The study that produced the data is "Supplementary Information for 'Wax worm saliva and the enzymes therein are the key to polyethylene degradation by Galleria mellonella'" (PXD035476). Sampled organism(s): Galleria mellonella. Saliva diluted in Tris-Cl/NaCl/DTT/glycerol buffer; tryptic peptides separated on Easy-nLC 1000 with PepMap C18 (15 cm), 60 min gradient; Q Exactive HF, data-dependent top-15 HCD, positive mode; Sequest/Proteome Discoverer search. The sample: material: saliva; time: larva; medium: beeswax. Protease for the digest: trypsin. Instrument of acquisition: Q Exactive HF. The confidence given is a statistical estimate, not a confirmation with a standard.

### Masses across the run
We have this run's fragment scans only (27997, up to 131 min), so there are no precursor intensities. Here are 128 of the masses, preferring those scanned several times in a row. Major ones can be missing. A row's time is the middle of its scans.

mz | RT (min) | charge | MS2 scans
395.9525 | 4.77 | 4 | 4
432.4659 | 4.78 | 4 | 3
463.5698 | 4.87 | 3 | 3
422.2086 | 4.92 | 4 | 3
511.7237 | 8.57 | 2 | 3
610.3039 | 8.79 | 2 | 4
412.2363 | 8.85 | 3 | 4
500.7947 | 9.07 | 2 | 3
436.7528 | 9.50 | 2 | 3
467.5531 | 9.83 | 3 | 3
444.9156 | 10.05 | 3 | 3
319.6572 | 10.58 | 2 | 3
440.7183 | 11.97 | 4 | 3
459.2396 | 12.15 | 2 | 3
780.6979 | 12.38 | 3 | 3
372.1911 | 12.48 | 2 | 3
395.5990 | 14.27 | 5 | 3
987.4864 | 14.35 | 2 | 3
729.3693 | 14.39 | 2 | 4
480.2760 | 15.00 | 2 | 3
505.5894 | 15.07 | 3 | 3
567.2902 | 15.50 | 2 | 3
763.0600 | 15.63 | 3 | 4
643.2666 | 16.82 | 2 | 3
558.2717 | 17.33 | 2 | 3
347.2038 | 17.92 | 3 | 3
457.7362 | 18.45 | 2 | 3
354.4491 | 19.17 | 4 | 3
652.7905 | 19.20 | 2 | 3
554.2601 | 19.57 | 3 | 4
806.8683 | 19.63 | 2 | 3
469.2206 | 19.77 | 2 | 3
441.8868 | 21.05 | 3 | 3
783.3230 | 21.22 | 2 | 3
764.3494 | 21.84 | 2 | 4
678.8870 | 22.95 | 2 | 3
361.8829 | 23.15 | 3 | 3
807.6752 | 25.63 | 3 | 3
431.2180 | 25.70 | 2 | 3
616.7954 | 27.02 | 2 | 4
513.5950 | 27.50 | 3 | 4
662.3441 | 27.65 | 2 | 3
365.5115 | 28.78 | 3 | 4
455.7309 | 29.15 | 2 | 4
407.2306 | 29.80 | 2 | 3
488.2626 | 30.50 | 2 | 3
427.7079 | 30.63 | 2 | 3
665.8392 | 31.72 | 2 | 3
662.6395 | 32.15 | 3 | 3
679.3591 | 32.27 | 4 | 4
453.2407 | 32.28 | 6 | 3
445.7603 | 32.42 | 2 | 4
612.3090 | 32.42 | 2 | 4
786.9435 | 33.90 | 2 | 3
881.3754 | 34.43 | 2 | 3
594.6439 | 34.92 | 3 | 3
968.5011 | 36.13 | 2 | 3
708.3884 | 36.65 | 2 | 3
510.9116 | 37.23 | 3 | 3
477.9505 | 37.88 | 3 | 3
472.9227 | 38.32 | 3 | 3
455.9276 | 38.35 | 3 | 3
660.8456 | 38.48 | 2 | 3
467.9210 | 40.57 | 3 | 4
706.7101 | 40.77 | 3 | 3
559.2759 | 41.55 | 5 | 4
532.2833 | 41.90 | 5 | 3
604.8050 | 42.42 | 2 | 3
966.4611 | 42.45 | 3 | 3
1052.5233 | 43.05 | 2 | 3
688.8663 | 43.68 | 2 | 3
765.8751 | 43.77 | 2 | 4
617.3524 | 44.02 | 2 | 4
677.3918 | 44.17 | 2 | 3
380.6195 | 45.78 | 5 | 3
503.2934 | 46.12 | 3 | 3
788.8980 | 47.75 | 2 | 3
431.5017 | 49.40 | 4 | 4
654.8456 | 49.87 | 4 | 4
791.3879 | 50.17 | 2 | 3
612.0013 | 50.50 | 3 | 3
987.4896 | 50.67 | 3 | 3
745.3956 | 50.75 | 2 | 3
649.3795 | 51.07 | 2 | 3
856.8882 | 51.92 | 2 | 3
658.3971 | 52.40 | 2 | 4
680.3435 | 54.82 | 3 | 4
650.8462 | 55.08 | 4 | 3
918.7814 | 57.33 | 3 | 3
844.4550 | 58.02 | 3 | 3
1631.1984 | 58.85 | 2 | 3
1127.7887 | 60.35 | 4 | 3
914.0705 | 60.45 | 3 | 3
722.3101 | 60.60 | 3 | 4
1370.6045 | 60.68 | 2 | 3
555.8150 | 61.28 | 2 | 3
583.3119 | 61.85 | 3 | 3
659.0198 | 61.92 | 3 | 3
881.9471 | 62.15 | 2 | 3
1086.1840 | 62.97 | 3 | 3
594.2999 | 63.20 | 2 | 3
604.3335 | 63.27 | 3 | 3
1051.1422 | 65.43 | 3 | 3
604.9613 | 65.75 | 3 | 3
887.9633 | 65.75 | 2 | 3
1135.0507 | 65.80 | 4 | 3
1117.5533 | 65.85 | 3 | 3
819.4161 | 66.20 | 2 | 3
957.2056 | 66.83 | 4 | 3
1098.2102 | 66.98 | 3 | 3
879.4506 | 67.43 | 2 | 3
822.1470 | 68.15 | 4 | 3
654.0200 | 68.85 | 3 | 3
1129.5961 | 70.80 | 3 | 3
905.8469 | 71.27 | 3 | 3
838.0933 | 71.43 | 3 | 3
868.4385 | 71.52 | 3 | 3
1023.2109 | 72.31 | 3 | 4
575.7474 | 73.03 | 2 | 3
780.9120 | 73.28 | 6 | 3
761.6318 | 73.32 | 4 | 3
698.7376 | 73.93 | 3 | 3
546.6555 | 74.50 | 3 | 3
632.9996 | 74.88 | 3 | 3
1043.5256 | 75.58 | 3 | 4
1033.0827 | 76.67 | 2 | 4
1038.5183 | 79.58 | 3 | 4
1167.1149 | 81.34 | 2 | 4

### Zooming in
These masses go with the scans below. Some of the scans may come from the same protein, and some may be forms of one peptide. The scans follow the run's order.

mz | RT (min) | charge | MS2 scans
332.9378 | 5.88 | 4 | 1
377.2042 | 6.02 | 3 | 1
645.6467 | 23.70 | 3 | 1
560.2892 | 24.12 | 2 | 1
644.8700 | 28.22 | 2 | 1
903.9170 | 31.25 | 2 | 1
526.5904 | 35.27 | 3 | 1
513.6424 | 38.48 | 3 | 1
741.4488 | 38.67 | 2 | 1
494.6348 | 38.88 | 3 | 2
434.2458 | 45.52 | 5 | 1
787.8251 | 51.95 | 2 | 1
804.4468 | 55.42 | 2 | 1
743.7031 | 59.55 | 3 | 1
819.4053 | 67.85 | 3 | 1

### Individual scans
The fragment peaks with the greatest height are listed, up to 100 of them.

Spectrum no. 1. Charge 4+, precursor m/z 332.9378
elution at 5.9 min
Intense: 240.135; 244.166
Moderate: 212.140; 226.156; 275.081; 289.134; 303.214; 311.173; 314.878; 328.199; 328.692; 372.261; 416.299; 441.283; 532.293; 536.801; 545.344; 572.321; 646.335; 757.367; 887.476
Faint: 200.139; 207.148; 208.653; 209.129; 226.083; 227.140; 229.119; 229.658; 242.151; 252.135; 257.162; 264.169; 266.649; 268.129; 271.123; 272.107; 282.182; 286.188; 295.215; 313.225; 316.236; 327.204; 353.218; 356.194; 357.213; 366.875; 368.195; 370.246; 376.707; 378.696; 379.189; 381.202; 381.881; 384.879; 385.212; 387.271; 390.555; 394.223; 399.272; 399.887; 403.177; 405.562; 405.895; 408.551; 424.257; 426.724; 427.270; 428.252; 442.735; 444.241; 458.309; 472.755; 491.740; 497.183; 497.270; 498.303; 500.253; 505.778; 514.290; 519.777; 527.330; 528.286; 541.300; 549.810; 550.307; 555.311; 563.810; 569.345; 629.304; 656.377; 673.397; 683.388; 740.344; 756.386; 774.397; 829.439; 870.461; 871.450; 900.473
Fragment assignments: {"303.214": "y2 +KR", "416.299": "y3 +L", "208.653": "y3++", "545.344": "y4 +E", "673.397": "y5 +Q", "394.223": "y6++ +N", "200.139": "b2 +AK", "313.225": "b3 +L", "428.252": "b4 +D", "286.188": "y2-NH3", "399.272": "y3-NH3", "527.330": "y4-H2O", "264.169": "y4-H2O++", "656.377": "y5-NH3", "328.199": "y5-H2O++", "328.692": "y5-NH3++", "385.212": "y6-H2O++", "442.735": "y7-NH3++", "500.253": "y8-NH3++", "295.215": "b3-H2O"}
Candidate sequences:
- AKLDNNQELKR [very high]
Source protein: Isocitrate dehydrogenase [NADP] (LOC113517270, A0A6J1WXJ4)

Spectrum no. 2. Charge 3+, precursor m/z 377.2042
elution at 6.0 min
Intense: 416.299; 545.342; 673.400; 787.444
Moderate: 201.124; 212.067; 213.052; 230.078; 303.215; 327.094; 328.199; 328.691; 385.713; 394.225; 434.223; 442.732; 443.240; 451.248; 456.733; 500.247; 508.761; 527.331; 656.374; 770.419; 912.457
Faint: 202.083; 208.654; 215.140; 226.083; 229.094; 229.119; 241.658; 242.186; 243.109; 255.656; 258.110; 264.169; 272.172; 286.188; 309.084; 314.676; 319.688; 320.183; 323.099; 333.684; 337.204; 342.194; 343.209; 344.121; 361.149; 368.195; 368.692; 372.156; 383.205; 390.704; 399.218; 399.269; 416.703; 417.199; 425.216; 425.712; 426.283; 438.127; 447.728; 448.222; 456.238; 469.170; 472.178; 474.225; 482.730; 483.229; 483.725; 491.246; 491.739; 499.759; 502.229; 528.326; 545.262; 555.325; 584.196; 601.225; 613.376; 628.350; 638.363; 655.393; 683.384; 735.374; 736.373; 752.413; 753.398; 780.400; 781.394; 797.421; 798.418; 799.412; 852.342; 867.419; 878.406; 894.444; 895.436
Against scan 1, this peptide measures about 199.13 Da lighter. Shared peaks include scan 1's y2, y3, y3++, y4, y5 and y6++. Moved by the same mass: scan 1's b4 to 229.119 (b2 here).
Fragment assignments: {"303.215": "y2 +KR", "416.299": "y3 +L", "208.654": "y3++", "545.342": "y4 +E", "673.400": "y5 +Q", "337.204": "y5++", "787.444": "y6 +N", "394.225": "y6++", "451.248": "y7++ +N", "508.761": "y8++ +D", "229.119": "b2 +LD", "286.188": "y2-NH3", "399.269": "y3-NH3", "527.331": "y4-H2O", "264.169": "y4-H2O++", "655.393": "y5-H2O", "656.374": "y5-NH3", "328.199": "y5-H2O++", "328.691": "y5-NH3++", "770.419": "y6-NH3", "385.713": "y6-NH3++", "442.732": "y7-NH3++", "499.759": "y8-H2O++", "500.247": "y8-NH3++", "201.124": "a2", "202.083": "int DN-CO", "229.094": "int NN", "230.078": "int DN", "242.186": "int LK", "243.109": "int NQ", "258.110": "int QE", "344.121": "int DNN", "472.178": "int DNNQ"}
Candidate sequences:
- LDNNQELKR [very high]
Source protein: Isocitrate dehydrogenase [NADP] (LOC113517270, A0A6J1WXJ4)

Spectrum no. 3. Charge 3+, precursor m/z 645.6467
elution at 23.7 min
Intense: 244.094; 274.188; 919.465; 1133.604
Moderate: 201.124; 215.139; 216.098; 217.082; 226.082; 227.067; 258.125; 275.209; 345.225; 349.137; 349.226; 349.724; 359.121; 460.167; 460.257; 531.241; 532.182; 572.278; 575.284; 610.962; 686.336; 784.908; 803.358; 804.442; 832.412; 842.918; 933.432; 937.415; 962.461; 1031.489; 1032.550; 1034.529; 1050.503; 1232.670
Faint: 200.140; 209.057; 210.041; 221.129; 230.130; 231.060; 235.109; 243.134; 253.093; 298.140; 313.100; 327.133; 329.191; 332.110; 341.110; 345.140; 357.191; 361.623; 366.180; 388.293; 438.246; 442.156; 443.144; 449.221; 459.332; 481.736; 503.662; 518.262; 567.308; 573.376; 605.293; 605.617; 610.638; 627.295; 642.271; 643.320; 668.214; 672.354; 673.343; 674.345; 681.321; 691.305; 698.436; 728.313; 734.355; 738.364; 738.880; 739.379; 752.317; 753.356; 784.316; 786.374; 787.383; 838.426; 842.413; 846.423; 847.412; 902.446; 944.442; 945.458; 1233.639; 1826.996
Fragment assignments: {"275.209": "y2 +KK", "388.293": "y3 +I", "459.332": "y4 +A", "573.376": "y5 +N", "804.442": "y7 +C[Carbamidomethyl]A", "919.465": "y8 +D", "1032.550": "y9 +I", "1133.604": "y10 +T", "567.308": "y10++", "1232.670": "y11 +V", "846.423": "y15++", "244.094": "b2 +DQ", "345.140": "b3 +T", "460.167": "b4 +D", "902.446": "y8-NH3", "672.354": "y12-NH3++", "787.383": "y14-NH3++", "226.082": "b2-H2O", "227.067": "b2-NH3", "327.133": "b3-H2O", "442.156": "b4-H2O", "443.144": "b4-NH3", "784.316": "b7-H2O", "216.098": "a2", "332.110": "int TDD", "359.121": "int DDQ"}
Candidate sequences:
- DQTDDQVTIDC[Carbamidomethyl]ANAIKK [very high]
Source protein: Isocitrate dehydrogenase [NADP] (LOC113517270, A0A6J1WXJ4)

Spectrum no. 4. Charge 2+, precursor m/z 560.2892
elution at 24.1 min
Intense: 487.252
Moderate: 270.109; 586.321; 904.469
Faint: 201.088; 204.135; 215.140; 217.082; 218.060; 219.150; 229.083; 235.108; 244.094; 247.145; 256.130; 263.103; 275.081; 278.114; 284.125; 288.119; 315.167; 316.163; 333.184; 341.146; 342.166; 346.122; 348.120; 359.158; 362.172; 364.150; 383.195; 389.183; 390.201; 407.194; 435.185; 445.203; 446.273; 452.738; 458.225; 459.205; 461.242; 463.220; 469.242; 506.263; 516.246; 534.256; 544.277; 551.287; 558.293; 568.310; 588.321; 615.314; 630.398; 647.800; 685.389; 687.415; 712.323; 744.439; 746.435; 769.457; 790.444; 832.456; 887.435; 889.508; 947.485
Fragment assignments: {"204.135": "y2 +GK", "390.201": "y4 +GE", "487.252": "y5 +P", "586.321": "y6 +V", "685.389": "y7 +V", "832.456": "y8 +F", "947.485": "y9 +D", "288.119": "b3 +ATD", "435.185": "b4 +F", "534.256": "b5 +V", "315.167": "y3-H2O", "469.242": "y5-H2O", "568.310": "y6-H2O", "270.109": "b3-H2O", "516.246": "b5-H2O", "615.314": "b6-H2O", "407.194": "a4", "506.263": "a5", "551.287": "precursor-H2O++", "217.082": "int TD", "219.150": "int FV-CO", "235.108": "int DF-CO", "244.094": "int GEG", "247.145": "int FV", "263.103": "int DF", "284.125": "int PGE", "341.146": "int PGEG", "362.172": "int DFV", "364.150": "int TDF", "383.195": "int VPGE", "461.242": "int DFVV", "463.220": "int TDFV"}
Candidate sequences:
- ATDFVVPGEGK [very high]
Source protein: Isocitrate dehydrogenase [NADP] (LOC113517270, A0A6J1WXJ4)
Probable second peptide in the scan: TLC[Carbamidomethyl]GGALISAR [z=2] - b2 215.140, y4 446.273, y6 630.398, y7 687.415, y8 744.439, y9 904.469

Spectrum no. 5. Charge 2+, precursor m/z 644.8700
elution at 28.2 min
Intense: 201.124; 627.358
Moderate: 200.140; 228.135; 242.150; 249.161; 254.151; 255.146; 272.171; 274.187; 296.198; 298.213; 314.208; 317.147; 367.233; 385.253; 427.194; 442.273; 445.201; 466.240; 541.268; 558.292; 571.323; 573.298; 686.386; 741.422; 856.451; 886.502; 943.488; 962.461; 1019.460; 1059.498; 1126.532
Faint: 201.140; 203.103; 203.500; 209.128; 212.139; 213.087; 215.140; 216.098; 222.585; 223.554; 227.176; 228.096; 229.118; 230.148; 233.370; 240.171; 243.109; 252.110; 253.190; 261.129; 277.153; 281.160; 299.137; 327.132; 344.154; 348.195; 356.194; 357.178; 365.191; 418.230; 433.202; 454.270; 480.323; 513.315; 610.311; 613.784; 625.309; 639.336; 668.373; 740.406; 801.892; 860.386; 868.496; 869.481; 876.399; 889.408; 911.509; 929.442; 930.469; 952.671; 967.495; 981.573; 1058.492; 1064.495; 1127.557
Fragment assignments: none made
Candidate sequences: unidentified

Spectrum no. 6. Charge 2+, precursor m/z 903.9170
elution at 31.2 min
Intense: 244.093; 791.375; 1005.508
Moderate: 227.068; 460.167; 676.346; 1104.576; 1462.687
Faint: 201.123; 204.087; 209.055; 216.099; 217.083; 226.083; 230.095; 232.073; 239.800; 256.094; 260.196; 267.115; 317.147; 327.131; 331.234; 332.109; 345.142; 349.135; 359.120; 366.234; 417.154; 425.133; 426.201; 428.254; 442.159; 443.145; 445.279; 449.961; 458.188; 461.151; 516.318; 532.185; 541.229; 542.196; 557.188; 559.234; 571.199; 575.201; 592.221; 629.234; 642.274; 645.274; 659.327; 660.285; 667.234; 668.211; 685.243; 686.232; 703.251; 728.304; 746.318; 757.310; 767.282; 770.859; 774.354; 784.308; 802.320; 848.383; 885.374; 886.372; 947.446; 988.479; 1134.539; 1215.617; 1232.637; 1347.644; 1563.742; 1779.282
Against scan 3, the neutral mass is about 128.10 Da lighter. The peaks in common include that scan's b2, b3 and b4. Moved by the same mass: scan 3's y3 to 260.196 (y2 here), y4 to 331.234 (y3 here), y5 to 445.279 (y4 here), y7 to 676.346 (y6 here), y8 to 791.375 (y7 here).
Fragment assignments: {"260.196": "y2 +IK", "331.234": "y3 +A", "445.279": "y4 +N", "516.318": "y5 +A", "676.346": "y6 +C[Carbamidomethyl]", "791.375": "y7 +D", "1005.508": "y9 +TI", "1104.576": "y10 +V", "1232.637": "y11 +Q", "1347.644": "y12 +D", "1462.687": "y13 +D", "1563.742": "y14 +T", "244.093": "b2 +DQ", "345.142": "b3 +T", "460.167": "b4 +D", "575.201": "b5 +D", "703.251": "b6 +Q", "802.320": "b7 +V", "428.254": "y4-NH3", "659.327": "y6-NH3", "774.354": "y7-NH3", "988.479": "y9-NH3", "1215.617": "y11-NH3", "226.083": "b2-H2O", "227.068": "b2-NH3", "327.131": "b3-H2O", "442.159": "b4-H2O", "443.145": "b4-NH3", "557.188": "b5-H2O", "685.243": "b6-H2O", "686.232": "b6-NH3", "784.308": "b7-H2O", "216.099": "a2", "317.147": "a3", "201.123": "int VT", "217.083": "int TD", "232.073": "int C[Carbamidomethyl]A", "332.109": "int TDD", "359.120": "int DDQ", "417.154": "int C[Carbamidomethyl]ANA", "458.188": "int DDQV"}
Candidate sequences:
- DQTDDQVTIDC[Carbamidomethyl]ANAIK [very high]
Source protein: Isocitrate dehydrogenase [NADP] (LOC113517270, A0A6J1WXJ4)

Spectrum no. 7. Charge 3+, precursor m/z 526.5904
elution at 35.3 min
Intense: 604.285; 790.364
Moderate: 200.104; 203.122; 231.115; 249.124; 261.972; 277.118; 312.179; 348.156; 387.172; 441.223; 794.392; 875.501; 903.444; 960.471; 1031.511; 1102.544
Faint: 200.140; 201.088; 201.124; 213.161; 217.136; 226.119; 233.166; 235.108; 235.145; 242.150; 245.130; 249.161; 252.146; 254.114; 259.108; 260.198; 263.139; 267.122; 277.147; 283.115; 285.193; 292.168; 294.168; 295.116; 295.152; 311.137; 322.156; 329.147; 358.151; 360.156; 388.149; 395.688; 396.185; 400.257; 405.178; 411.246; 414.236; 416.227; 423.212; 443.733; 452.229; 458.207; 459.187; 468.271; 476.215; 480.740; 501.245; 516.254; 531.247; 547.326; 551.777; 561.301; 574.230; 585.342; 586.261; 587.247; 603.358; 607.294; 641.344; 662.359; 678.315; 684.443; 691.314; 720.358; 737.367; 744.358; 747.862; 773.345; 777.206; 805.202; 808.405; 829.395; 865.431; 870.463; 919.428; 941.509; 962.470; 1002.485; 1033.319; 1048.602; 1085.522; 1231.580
Fragment assignments: {"312.179": "y2 +HR", "441.223": "y3 +E", "604.285": "y4 +Y", "790.364": "y5 +W", "395.688": "y5++", "903.444": "y6 +I", "452.229": "y6++", "960.471": "y7 +G", "480.740": "y7++", "1031.511": "y8 +A", "516.254": "y8++", "1102.544": "y9 +A", "551.777": "y9++", "1231.580": "y10 +E", "200.104": "b2 +AQ", "476.215": "b4 +FE", "294.168": "y2-H2O", "295.152": "y2-NH3", "423.212": "y3-H2O", "773.345": "y5-NH3", "387.172": "y5-NH3++", "1085.522": "y9-NH3", "607.294": "y10-H2O++", "458.207": "b4-H2O", "459.187": "b4-NH3", "201.088": "int EA", "242.150": "int AGI", "249.124": "int FE-CO", "259.108": "int FE-H2O", "277.118": "int FE", "329.147": "int EAAG", "348.156": "int FEA", "405.178": "int QFE"}
Candidate sequences:
- AQFEAAGIWYEHR [very high]
Source protein: Isocitrate dehydrogenase [NADP] (LOC113517270, A0A6J1WXJ4)

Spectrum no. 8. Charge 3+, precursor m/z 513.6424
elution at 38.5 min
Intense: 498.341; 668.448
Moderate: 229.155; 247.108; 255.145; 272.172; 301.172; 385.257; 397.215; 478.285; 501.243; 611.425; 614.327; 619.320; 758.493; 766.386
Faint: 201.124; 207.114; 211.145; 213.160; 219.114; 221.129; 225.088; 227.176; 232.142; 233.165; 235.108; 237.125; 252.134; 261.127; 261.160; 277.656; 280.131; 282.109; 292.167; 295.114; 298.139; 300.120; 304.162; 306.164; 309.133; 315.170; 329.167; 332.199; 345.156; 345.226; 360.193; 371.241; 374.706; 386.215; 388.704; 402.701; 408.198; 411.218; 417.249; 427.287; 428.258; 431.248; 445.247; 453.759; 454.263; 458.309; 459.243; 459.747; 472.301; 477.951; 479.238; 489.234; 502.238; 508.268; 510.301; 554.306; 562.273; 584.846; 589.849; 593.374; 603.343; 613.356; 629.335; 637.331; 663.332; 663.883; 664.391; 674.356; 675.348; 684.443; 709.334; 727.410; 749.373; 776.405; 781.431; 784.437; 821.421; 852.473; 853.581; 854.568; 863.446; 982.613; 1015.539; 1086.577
Fragment assignments: {"232.142": "y2 +GR", "345.226": "y3 +I", "458.309": "y4 +I", "668.448": "y6 +PI", "427.287": "y7++ +K[Carbamidomethyl]", "982.613": "y8 +E", "584.846": "y9++ +W", "613.356": "y10++ +G", "663.883": "y11++ +T", "213.160": "b2 +LV"}
Candidate sequences:
- LVTGWEK[Carbamidomethyl]PIIIGR [low]
Source protein: Isocitrate dehydrogenase [NADP] (LOC113517270, A0A6J1WXJ4), if the peptide is right

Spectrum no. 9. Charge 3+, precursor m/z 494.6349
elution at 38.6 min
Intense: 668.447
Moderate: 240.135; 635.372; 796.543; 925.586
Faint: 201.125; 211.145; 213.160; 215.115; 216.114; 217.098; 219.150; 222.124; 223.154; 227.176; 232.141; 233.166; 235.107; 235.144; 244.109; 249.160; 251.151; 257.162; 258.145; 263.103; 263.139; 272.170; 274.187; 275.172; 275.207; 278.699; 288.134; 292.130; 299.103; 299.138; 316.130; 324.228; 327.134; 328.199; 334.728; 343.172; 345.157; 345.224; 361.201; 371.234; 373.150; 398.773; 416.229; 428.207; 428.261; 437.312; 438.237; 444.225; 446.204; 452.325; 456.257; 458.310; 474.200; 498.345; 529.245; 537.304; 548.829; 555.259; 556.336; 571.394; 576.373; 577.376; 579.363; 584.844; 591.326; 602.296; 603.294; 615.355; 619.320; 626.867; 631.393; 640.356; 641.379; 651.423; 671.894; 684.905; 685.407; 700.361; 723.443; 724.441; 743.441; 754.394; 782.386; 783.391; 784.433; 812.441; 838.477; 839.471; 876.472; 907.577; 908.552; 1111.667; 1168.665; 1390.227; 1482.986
Fragment assignments: {"232.141": "y2 +GR", "345.224": "y3 +I", "458.310": "y4 +I", "571.394": "y5 +I", "668.447": "y6 +P", "334.728": "y6++", "796.543": "y7 +K", "398.773": "y7++", "925.586": "y8 +E", "1111.667": "y9 +W", "556.336": "y9++", "584.844": "y10++ +G", "635.372": "y11++ +T", "684.905": "y12++ +V", "213.160": "b2 +LV", "371.234": "b4 +TG", "456.257": "b8++", "215.115": "y2-NH3", "328.199": "y3-NH3", "651.423": "y6-NH3", "907.577": "y8-H2O", "908.552": "y8-NH3", "201.125": "int VT", "211.145": "int PI", "216.114": "int GW-CO", "227.176": "int II", "240.135": "int EK-H2O", "244.109": "int GW", "258.145": "int EK", "288.134": "int WE-CO", "316.130": "int WE", "324.228": "int PII", "345.157": "int TGW", "373.150": "int GWE", "437.312": "int PIII", "444.225": "int WEK", "452.325": "int KPII", "474.200": "int TGWE", "685.407": "y12++ isotope"}
Candidate sequences:
- LVTGWEKPIIIGR [very high]
Source protein: Isocitrate dehydrogenase [NADP] (LOC113517270, A0A6J1WXJ4)
Probable second peptide in the scan: RGEIYYYVYQK [z=3] - y2 275.172, b3 343.172, y3 438.237, y4 537.304, b5 619.320, b6 782.386

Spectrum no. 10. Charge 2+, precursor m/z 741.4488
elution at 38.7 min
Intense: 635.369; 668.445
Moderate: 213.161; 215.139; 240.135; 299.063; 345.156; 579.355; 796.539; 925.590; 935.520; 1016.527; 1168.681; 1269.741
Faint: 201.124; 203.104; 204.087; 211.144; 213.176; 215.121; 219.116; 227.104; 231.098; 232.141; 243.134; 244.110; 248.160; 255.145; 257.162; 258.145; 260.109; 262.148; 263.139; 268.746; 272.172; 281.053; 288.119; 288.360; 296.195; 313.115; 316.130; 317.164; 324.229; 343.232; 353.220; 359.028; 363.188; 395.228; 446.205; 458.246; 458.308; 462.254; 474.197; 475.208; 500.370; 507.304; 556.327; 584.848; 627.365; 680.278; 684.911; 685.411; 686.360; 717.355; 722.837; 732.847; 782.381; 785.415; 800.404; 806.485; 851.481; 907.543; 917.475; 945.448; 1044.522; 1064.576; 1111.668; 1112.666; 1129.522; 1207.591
The same neutral mass as scan 9, in a different charge state and at about the same time. Shared peaks include scan 9's y6, y7, y8, y9, y9++, y10++, y11++ and y12++.
Fragment assignments: {"232.141": "y2 +GR", "458.308": "y4 +II", "668.445": "y6 +PI", "796.539": "y7 +K", "925.590": "y8 +E", "1111.668": "y9 +W", "556.327": "y9++", "1168.681": "y10 +G", "584.848": "y10++", "1269.741": "y11 +T", "635.369": "y11++", "684.911": "y12++ +V", "213.161": "b2 +LV", "686.360": "b6", "296.195": "b3-H2O", "353.220": "b4-H2O", "201.124": "int VT", "211.144": "int PI", "240.135": "int EK-H2O", "244.110": "int GW", "258.145": "int EK", "316.130": "int WE", "324.229": "int PII", "345.156": "int TGW", "474.197": "int TGWE"}
Candidate sequences:
- LVTGWEKPIIIGR [very high]
Source protein: Isocitrate dehydrogenase [NADP] (LOC113517270, A0A6J1WXJ4)

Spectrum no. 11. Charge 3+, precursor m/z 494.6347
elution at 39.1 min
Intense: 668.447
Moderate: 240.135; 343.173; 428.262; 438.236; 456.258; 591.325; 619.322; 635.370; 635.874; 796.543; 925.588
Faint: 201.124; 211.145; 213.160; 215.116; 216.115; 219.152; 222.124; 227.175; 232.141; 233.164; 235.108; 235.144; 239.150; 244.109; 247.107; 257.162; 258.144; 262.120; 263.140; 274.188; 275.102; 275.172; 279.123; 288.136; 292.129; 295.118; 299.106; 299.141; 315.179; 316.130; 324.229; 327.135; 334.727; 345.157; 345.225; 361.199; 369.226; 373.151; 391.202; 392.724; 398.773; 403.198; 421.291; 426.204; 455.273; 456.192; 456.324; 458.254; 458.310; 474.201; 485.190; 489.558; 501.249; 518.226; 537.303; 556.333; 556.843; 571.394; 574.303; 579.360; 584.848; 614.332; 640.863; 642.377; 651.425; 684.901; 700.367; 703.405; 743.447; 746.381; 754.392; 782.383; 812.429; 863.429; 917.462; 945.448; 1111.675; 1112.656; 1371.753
The same precursor as scan 9. The peaks in common include that scan's y7, y7++, y8, y9, y9++, y10++, y11++ and y12++.
Fragment assignments: {"232.141": "y2 +GR", "345.225": "y3 +I", "458.310": "y4 +I", "571.394": "y5 +I", "668.447": "y6 +P", "334.727": "y6++", "796.543": "y7 +K", "398.773": "y7++", "925.588": "y8 +E", "1111.675": "y9 +W", "556.333": "y9++", "584.848": "y10++ +G", "635.370": "y11++ +T", "684.901": "y12++ +V", "213.160": "b2 +LV", "456.258": "b8++", "215.116": "y2-NH3", "651.425": "y6-NH3", "240.135": "int VTG-H2O", "258.144": "int VTG", "324.229": "int PII", "345.157": "int TGW", "373.151": "int GWE", "474.201": "int TGWE", "501.249": "int GWEK", "635.874": "y11++ isotope"}
Candidate sequences:
- LVTGWEKPIIIGR [very high]
Source protein: Isocitrate dehydrogenase [NADP] (LOC113517270, A0A6J1WXJ4)
Probable second peptide in the scan: RGEIYYYVYQK [z=3] - y2 275.172, b3 343.173, y3 438.236, y4 537.303, b5 619.322, y5 700.367, b6 782.383, y6 863.429, b7 945.448

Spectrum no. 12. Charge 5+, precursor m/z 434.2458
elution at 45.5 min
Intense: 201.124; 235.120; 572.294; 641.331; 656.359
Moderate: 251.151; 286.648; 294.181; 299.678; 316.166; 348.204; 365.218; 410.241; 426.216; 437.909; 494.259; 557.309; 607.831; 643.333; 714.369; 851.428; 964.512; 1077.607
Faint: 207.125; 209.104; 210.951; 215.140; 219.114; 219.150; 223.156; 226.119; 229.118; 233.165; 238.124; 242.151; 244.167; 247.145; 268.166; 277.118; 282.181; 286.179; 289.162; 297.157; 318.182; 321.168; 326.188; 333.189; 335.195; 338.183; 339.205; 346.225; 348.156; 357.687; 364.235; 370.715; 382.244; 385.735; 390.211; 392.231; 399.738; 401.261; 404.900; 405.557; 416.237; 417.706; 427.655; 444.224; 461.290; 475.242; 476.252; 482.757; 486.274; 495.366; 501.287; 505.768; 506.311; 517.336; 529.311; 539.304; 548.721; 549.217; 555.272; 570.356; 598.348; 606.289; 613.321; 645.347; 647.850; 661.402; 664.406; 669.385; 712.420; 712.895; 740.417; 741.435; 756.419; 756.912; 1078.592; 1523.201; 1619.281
Fragment assignments: {"338.183": "y2 +YR", "475.242": "y3 +H", "238.124": "y3++", "572.294": "y4 +P", "286.648": "y4++", "643.333": "y5 +A", "714.369": "y6 +A", "357.687": "y6++", "851.428": "y7 +H", "426.216": "y7++", "964.512": "y8 +L", "482.757": "y8++", "539.304": "y9++ +L", "607.831": "y10++ +H", "405.557": "y10+++", "656.359": "y11++ +P", "437.909": "y11+++", "712.895": "y12++ +L", "756.419": "y13++ +S", "242.151": "b3 +LGA", "339.205": "b4 +P", "410.241": "b5 +A", "557.309": "b6 +F", "555.272": "y4-NH3", "417.706": "y7-NH3++", "647.850": "y11-NH3++", "392.231": "b5-H2O", "382.244": "a5", "529.311": "a6", "201.124": "int SL", "207.125": "int PH-CO", "209.104": "int HA", "219.114": "int AF", "219.150": "int FV-CO", "223.156": "int HL-CO", "226.119": "int GAP", "235.120": "int PH", "247.145": "int FV", "251.151": "int HL", "297.157": "int GAPA", "316.166": "int PAF", "318.182": "int AFV", "348.204": "int LPH", "364.235": "int HLL", "461.290": "int LPHL", "598.348": "int PHLLH", "669.385": "int PHLLHA"}
Candidate sequences:
- LGAPAFVSLPHLLHAAPHYR [very high]
Source protein: Protein croquemort-like isoform X1 (LOC113513798, A0ABM3MUI7)

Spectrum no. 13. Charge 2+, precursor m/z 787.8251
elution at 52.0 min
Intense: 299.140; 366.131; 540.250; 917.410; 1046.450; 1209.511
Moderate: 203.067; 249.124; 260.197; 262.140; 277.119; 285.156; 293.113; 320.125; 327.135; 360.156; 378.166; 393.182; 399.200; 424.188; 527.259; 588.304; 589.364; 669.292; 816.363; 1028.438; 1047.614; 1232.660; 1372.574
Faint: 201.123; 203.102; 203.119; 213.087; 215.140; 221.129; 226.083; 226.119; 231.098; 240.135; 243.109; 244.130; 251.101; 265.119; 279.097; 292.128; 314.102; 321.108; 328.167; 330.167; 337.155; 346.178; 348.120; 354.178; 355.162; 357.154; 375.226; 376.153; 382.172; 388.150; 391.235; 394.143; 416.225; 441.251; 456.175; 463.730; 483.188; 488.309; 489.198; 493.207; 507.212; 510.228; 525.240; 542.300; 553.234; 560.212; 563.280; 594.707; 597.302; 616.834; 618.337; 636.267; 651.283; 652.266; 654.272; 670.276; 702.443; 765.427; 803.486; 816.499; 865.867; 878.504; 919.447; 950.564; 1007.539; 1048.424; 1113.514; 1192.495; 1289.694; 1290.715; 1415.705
Fragment assignments: {"262.140": "y2 +DK", "393.182": "y3 +M", "540.250": "y4 +F", "669.292": "y5 +E", "816.363": "y6 +F", "917.410": "y7 +T", "1046.450": "y8 +E", "1209.511": "y9 +Y", "1372.574": "y10 +Y", "203.067": "b2 +SD", "366.131": "b3 +Y", "244.130": "y2-H2O", "376.153": "y3-NH3", "651.283": "y5-H2O", "652.266": "y5-NH3", "1028.438": "y8-H2O", "1192.495": "y9-NH3", "348.120": "b3-H2O", "360.156": "int ETF-H2O", "378.166": "int ETF", "394.143": "int FMD", "424.188": "int FEF", "456.175": "int YYE", "507.212": "int ETFE"}
Candidate sequences:
- SDYYETFEFMDK [very high]
Source protein: Isocitrate dehydrogenase [NADP] (LOC113517270, A0A6J1WXJ4)

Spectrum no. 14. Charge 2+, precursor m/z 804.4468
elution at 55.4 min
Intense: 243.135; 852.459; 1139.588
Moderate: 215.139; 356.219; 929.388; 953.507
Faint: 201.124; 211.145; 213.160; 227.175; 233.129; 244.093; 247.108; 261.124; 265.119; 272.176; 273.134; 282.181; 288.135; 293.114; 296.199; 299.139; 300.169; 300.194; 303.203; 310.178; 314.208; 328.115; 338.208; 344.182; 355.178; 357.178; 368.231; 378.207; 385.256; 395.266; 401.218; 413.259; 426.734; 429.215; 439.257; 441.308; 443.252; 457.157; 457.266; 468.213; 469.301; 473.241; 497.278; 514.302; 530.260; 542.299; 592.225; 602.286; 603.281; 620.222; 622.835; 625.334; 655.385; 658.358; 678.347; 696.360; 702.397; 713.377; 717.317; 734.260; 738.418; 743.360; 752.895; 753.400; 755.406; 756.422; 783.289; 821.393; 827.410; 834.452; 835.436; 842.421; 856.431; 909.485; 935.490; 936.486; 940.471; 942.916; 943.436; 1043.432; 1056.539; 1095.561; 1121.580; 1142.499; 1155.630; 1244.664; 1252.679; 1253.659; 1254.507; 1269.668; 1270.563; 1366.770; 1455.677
Fragment assignments: {"385.256": "y3 +PIR", "514.302": "y4 +E", "658.358": "y6 +SG", "755.406": "y7 +P", "378.207": "y7++", "852.459": "y8 +P", "426.734": "y8++", "953.507": "y9 +T", "1139.588": "y10 +W", "1252.679": "y11 +I", "243.135": "b2 +LE", "356.219": "b3 +L", "469.301": "b4 +I", "655.385": "b5 +W", "368.231": "y3-NH3", "497.278": "y4-NH3", "834.452": "y8-H2O", "835.436": "y8-NH3", "935.490": "y9-H2O", "936.486": "y9-NH3", "1121.580": "y10-H2O", "338.208": "b3-H2O", "738.418": "b6-H2O", "215.139": "a2", "441.308": "a4", "211.145": "int PI", "227.175": "int LI", "272.176": "int IW-CO", "288.135": "int WT", "300.169": "int IW", "401.218": "int IWT", "413.259": "int LIW", "468.213": "int PPSGE", "542.299": "int ELIW"}
Candidate sequences:
- LELIWTPPSGEPIR [very high]
Source protein: Isocitrate dehydrogenase [NADP] (LOC113517270, A0A6J1WXJ4)

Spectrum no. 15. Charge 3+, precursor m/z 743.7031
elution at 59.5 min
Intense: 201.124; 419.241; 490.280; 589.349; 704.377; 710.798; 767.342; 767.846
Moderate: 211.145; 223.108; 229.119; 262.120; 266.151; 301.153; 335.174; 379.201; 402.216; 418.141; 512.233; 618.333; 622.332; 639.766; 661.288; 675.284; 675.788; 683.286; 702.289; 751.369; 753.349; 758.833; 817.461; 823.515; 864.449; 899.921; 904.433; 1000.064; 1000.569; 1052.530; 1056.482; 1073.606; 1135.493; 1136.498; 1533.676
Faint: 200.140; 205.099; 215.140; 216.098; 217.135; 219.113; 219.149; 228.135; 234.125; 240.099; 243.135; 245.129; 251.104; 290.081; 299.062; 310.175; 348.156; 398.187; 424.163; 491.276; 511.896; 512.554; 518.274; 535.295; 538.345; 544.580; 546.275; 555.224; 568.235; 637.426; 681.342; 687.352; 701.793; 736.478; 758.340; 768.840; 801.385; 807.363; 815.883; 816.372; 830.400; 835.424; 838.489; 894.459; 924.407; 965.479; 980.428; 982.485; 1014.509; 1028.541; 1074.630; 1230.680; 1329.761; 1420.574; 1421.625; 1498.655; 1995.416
Fragment assignments: {"379.201": "y3 +MTK", "535.295": "y5 +GV", "622.332": "y6 +S", "751.369": "y7 +E", "864.449": "y8 +I", "1052.530": "y10 +ST", "219.113": "b2 +FA", "348.156": "b3 +E", "904.433": "b8", "518.274": "y5-NH3"}
Candidate sequences:
- FAETLENVC[Carbamidomethyl]ISTIESGVMTK [high]
Source protein: Isocitrate dehydrogenase [NADP] (LOC113517270, A0A6J1WXJ4)
Probable second peptide in the scan: C[Carbamidomethyl]PEHSHHQQHAALPPAC[Carbamidomethyl]EQVFGGTSTLRPLSLVLDVAPFR [z=6] - y3 419.241, y4 490.280, y5 589.349, y6 704.377, y7 817.461, b13 1533.676

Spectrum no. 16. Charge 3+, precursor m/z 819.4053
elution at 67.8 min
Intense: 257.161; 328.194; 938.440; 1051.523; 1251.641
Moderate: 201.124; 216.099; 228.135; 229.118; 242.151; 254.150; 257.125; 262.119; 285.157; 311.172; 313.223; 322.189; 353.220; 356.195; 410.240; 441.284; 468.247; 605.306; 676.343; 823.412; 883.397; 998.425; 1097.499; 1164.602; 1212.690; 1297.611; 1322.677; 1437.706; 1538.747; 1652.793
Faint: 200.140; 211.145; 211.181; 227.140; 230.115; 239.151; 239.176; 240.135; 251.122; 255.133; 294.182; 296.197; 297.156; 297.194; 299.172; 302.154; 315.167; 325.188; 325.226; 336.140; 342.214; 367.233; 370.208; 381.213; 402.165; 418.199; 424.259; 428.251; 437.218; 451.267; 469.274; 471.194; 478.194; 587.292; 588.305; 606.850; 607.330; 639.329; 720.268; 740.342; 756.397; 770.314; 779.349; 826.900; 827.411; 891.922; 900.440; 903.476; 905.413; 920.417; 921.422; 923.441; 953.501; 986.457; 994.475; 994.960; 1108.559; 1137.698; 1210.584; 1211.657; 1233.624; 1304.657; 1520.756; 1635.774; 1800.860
Fragment assignments: {"294.182": "y2 +FK", "381.213": "y3 +S", "468.247": "y4 +S", "605.306": "y5 +H", "676.343": "y6 +A", "823.412": "y7 +F", "938.440": "y8 +D", "1051.523": "y9 +I", "1164.602": "y10 +I", "1251.641": "y11 +S", "1322.677": "y12 +A", "1437.706": "y13 +D", "1538.747": "y14 +T", "1652.793": "y15 +N", "826.900": "y15++", "900.440": "y16++ +F", "994.475": "y18++ +GM", "285.157": "b4", "356.195": "b5 +A", "469.274": "b6 +L", "587.292": "y5-H2O", "921.422": "y8-NH3", "1233.624": "y11-H2O", "1304.657": "y12-H2O", "1520.756": "y14-H2O", "1635.774": "y15-NH3", "891.922": "y16-NH3++", "451.267": "b6-H2O", "639.329": "b8-H2O", "257.161": "a4", "441.284": "a6", "201.124": "int SI", "216.099": "int NT", "228.135": "int AGV", "229.118": "int ID", "242.151": "int ALG", "262.119": "int FN", "299.172": "int AGVA", "302.154": "int LGM", "336.140": "int GMF", "402.165": "int NTDA", "478.194": "int FNTD"}
Candidate sequences:
- GAGVALGMFNTDASIIDFAHSSFK [very high]
Source protein: Isocitrate dehydrogenase [NADP] (LOC113517270, A0A6J1WXJ4)

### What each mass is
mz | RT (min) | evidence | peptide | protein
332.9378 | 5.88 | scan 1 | AKLDNNQELKR | Isocitrate dehydrogenase [NADP] (A0A6J1WXJ4)
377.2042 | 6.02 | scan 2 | LDNNQELKR | Isocitrate dehydrogenase [NADP] (A0A6J1WXJ4)
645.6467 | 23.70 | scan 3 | DQTDDQVTIDC[Carbamidomethyl]ANAIKK | Isocitrate dehydrogenase [NADP] (A0A6J1WXJ4)
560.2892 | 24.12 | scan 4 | ATDFVVPGEGK | Isocitrate dehydrogenase [NADP] (A0A6J1WXJ4)
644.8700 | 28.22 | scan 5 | unknown | -
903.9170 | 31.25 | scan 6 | DQTDDQVTIDC[Carbamidomethyl]ANAIK | Isocitrate dehydrogenase [NADP] (A0A6J1WXJ4)
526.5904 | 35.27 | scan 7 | AQFEAAGIWYEHR | Isocitrate dehydrogenase [NADP] (A0A6J1WXJ4)
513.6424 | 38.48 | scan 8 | LVTGWEK[Carbamidomethyl]PIIIGR (only a guess) | Isocitrate dehydrogenase [NADP] (A0A6J1WXJ4), if the peptide is right
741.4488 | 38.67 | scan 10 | LVTGWEKPIIIGR | Isocitrate dehydrogenase [NADP] (A0A6J1WXJ4)
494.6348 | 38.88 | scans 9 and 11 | LVTGWEKPIIIGR | Isocitrate dehydrogenase [NADP] (A0A6J1WXJ4)
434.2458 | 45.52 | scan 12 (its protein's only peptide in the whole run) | LGAPAFVSLPHLLHAAPHYR | Protein croquemort-like isoform X1 (A0ABM3MUI7) (rests on one peptide)
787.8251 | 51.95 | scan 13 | SDYYETFEFMDK | Isocitrate dehydrogenase [NADP] (A0A6J1WXJ4)
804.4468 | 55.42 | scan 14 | LELIWTPPSGEPIR | Isocitrate dehydrogenase [NADP] (A0A6J1WXJ4)
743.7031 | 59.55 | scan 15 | FAETLENVC[Carbamidomethyl]ISTIESGVMTK | Isocitrate dehydrogenase [NADP] (A0A6J1WXJ4)
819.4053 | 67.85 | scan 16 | GAGVALGMFNTDASIIDFAHSSFK | Isocitrate dehydrogenase [NADP] (A0A6J1WXJ4)

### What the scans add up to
- Scans 1, 2, 3, 4, 6, 7, 9, 10, 11, 13, 14, 15 and 16: 11 peptides of Isocitrate dehydrogenase [NADP] (LOC113517270, A0A6J1WXJ4). These scans cover residues 49-65, 119-131, 140-164, 172-195, 234-246, 341-371 and 386-397 of its 408 residues. Scan 8 may belong here too.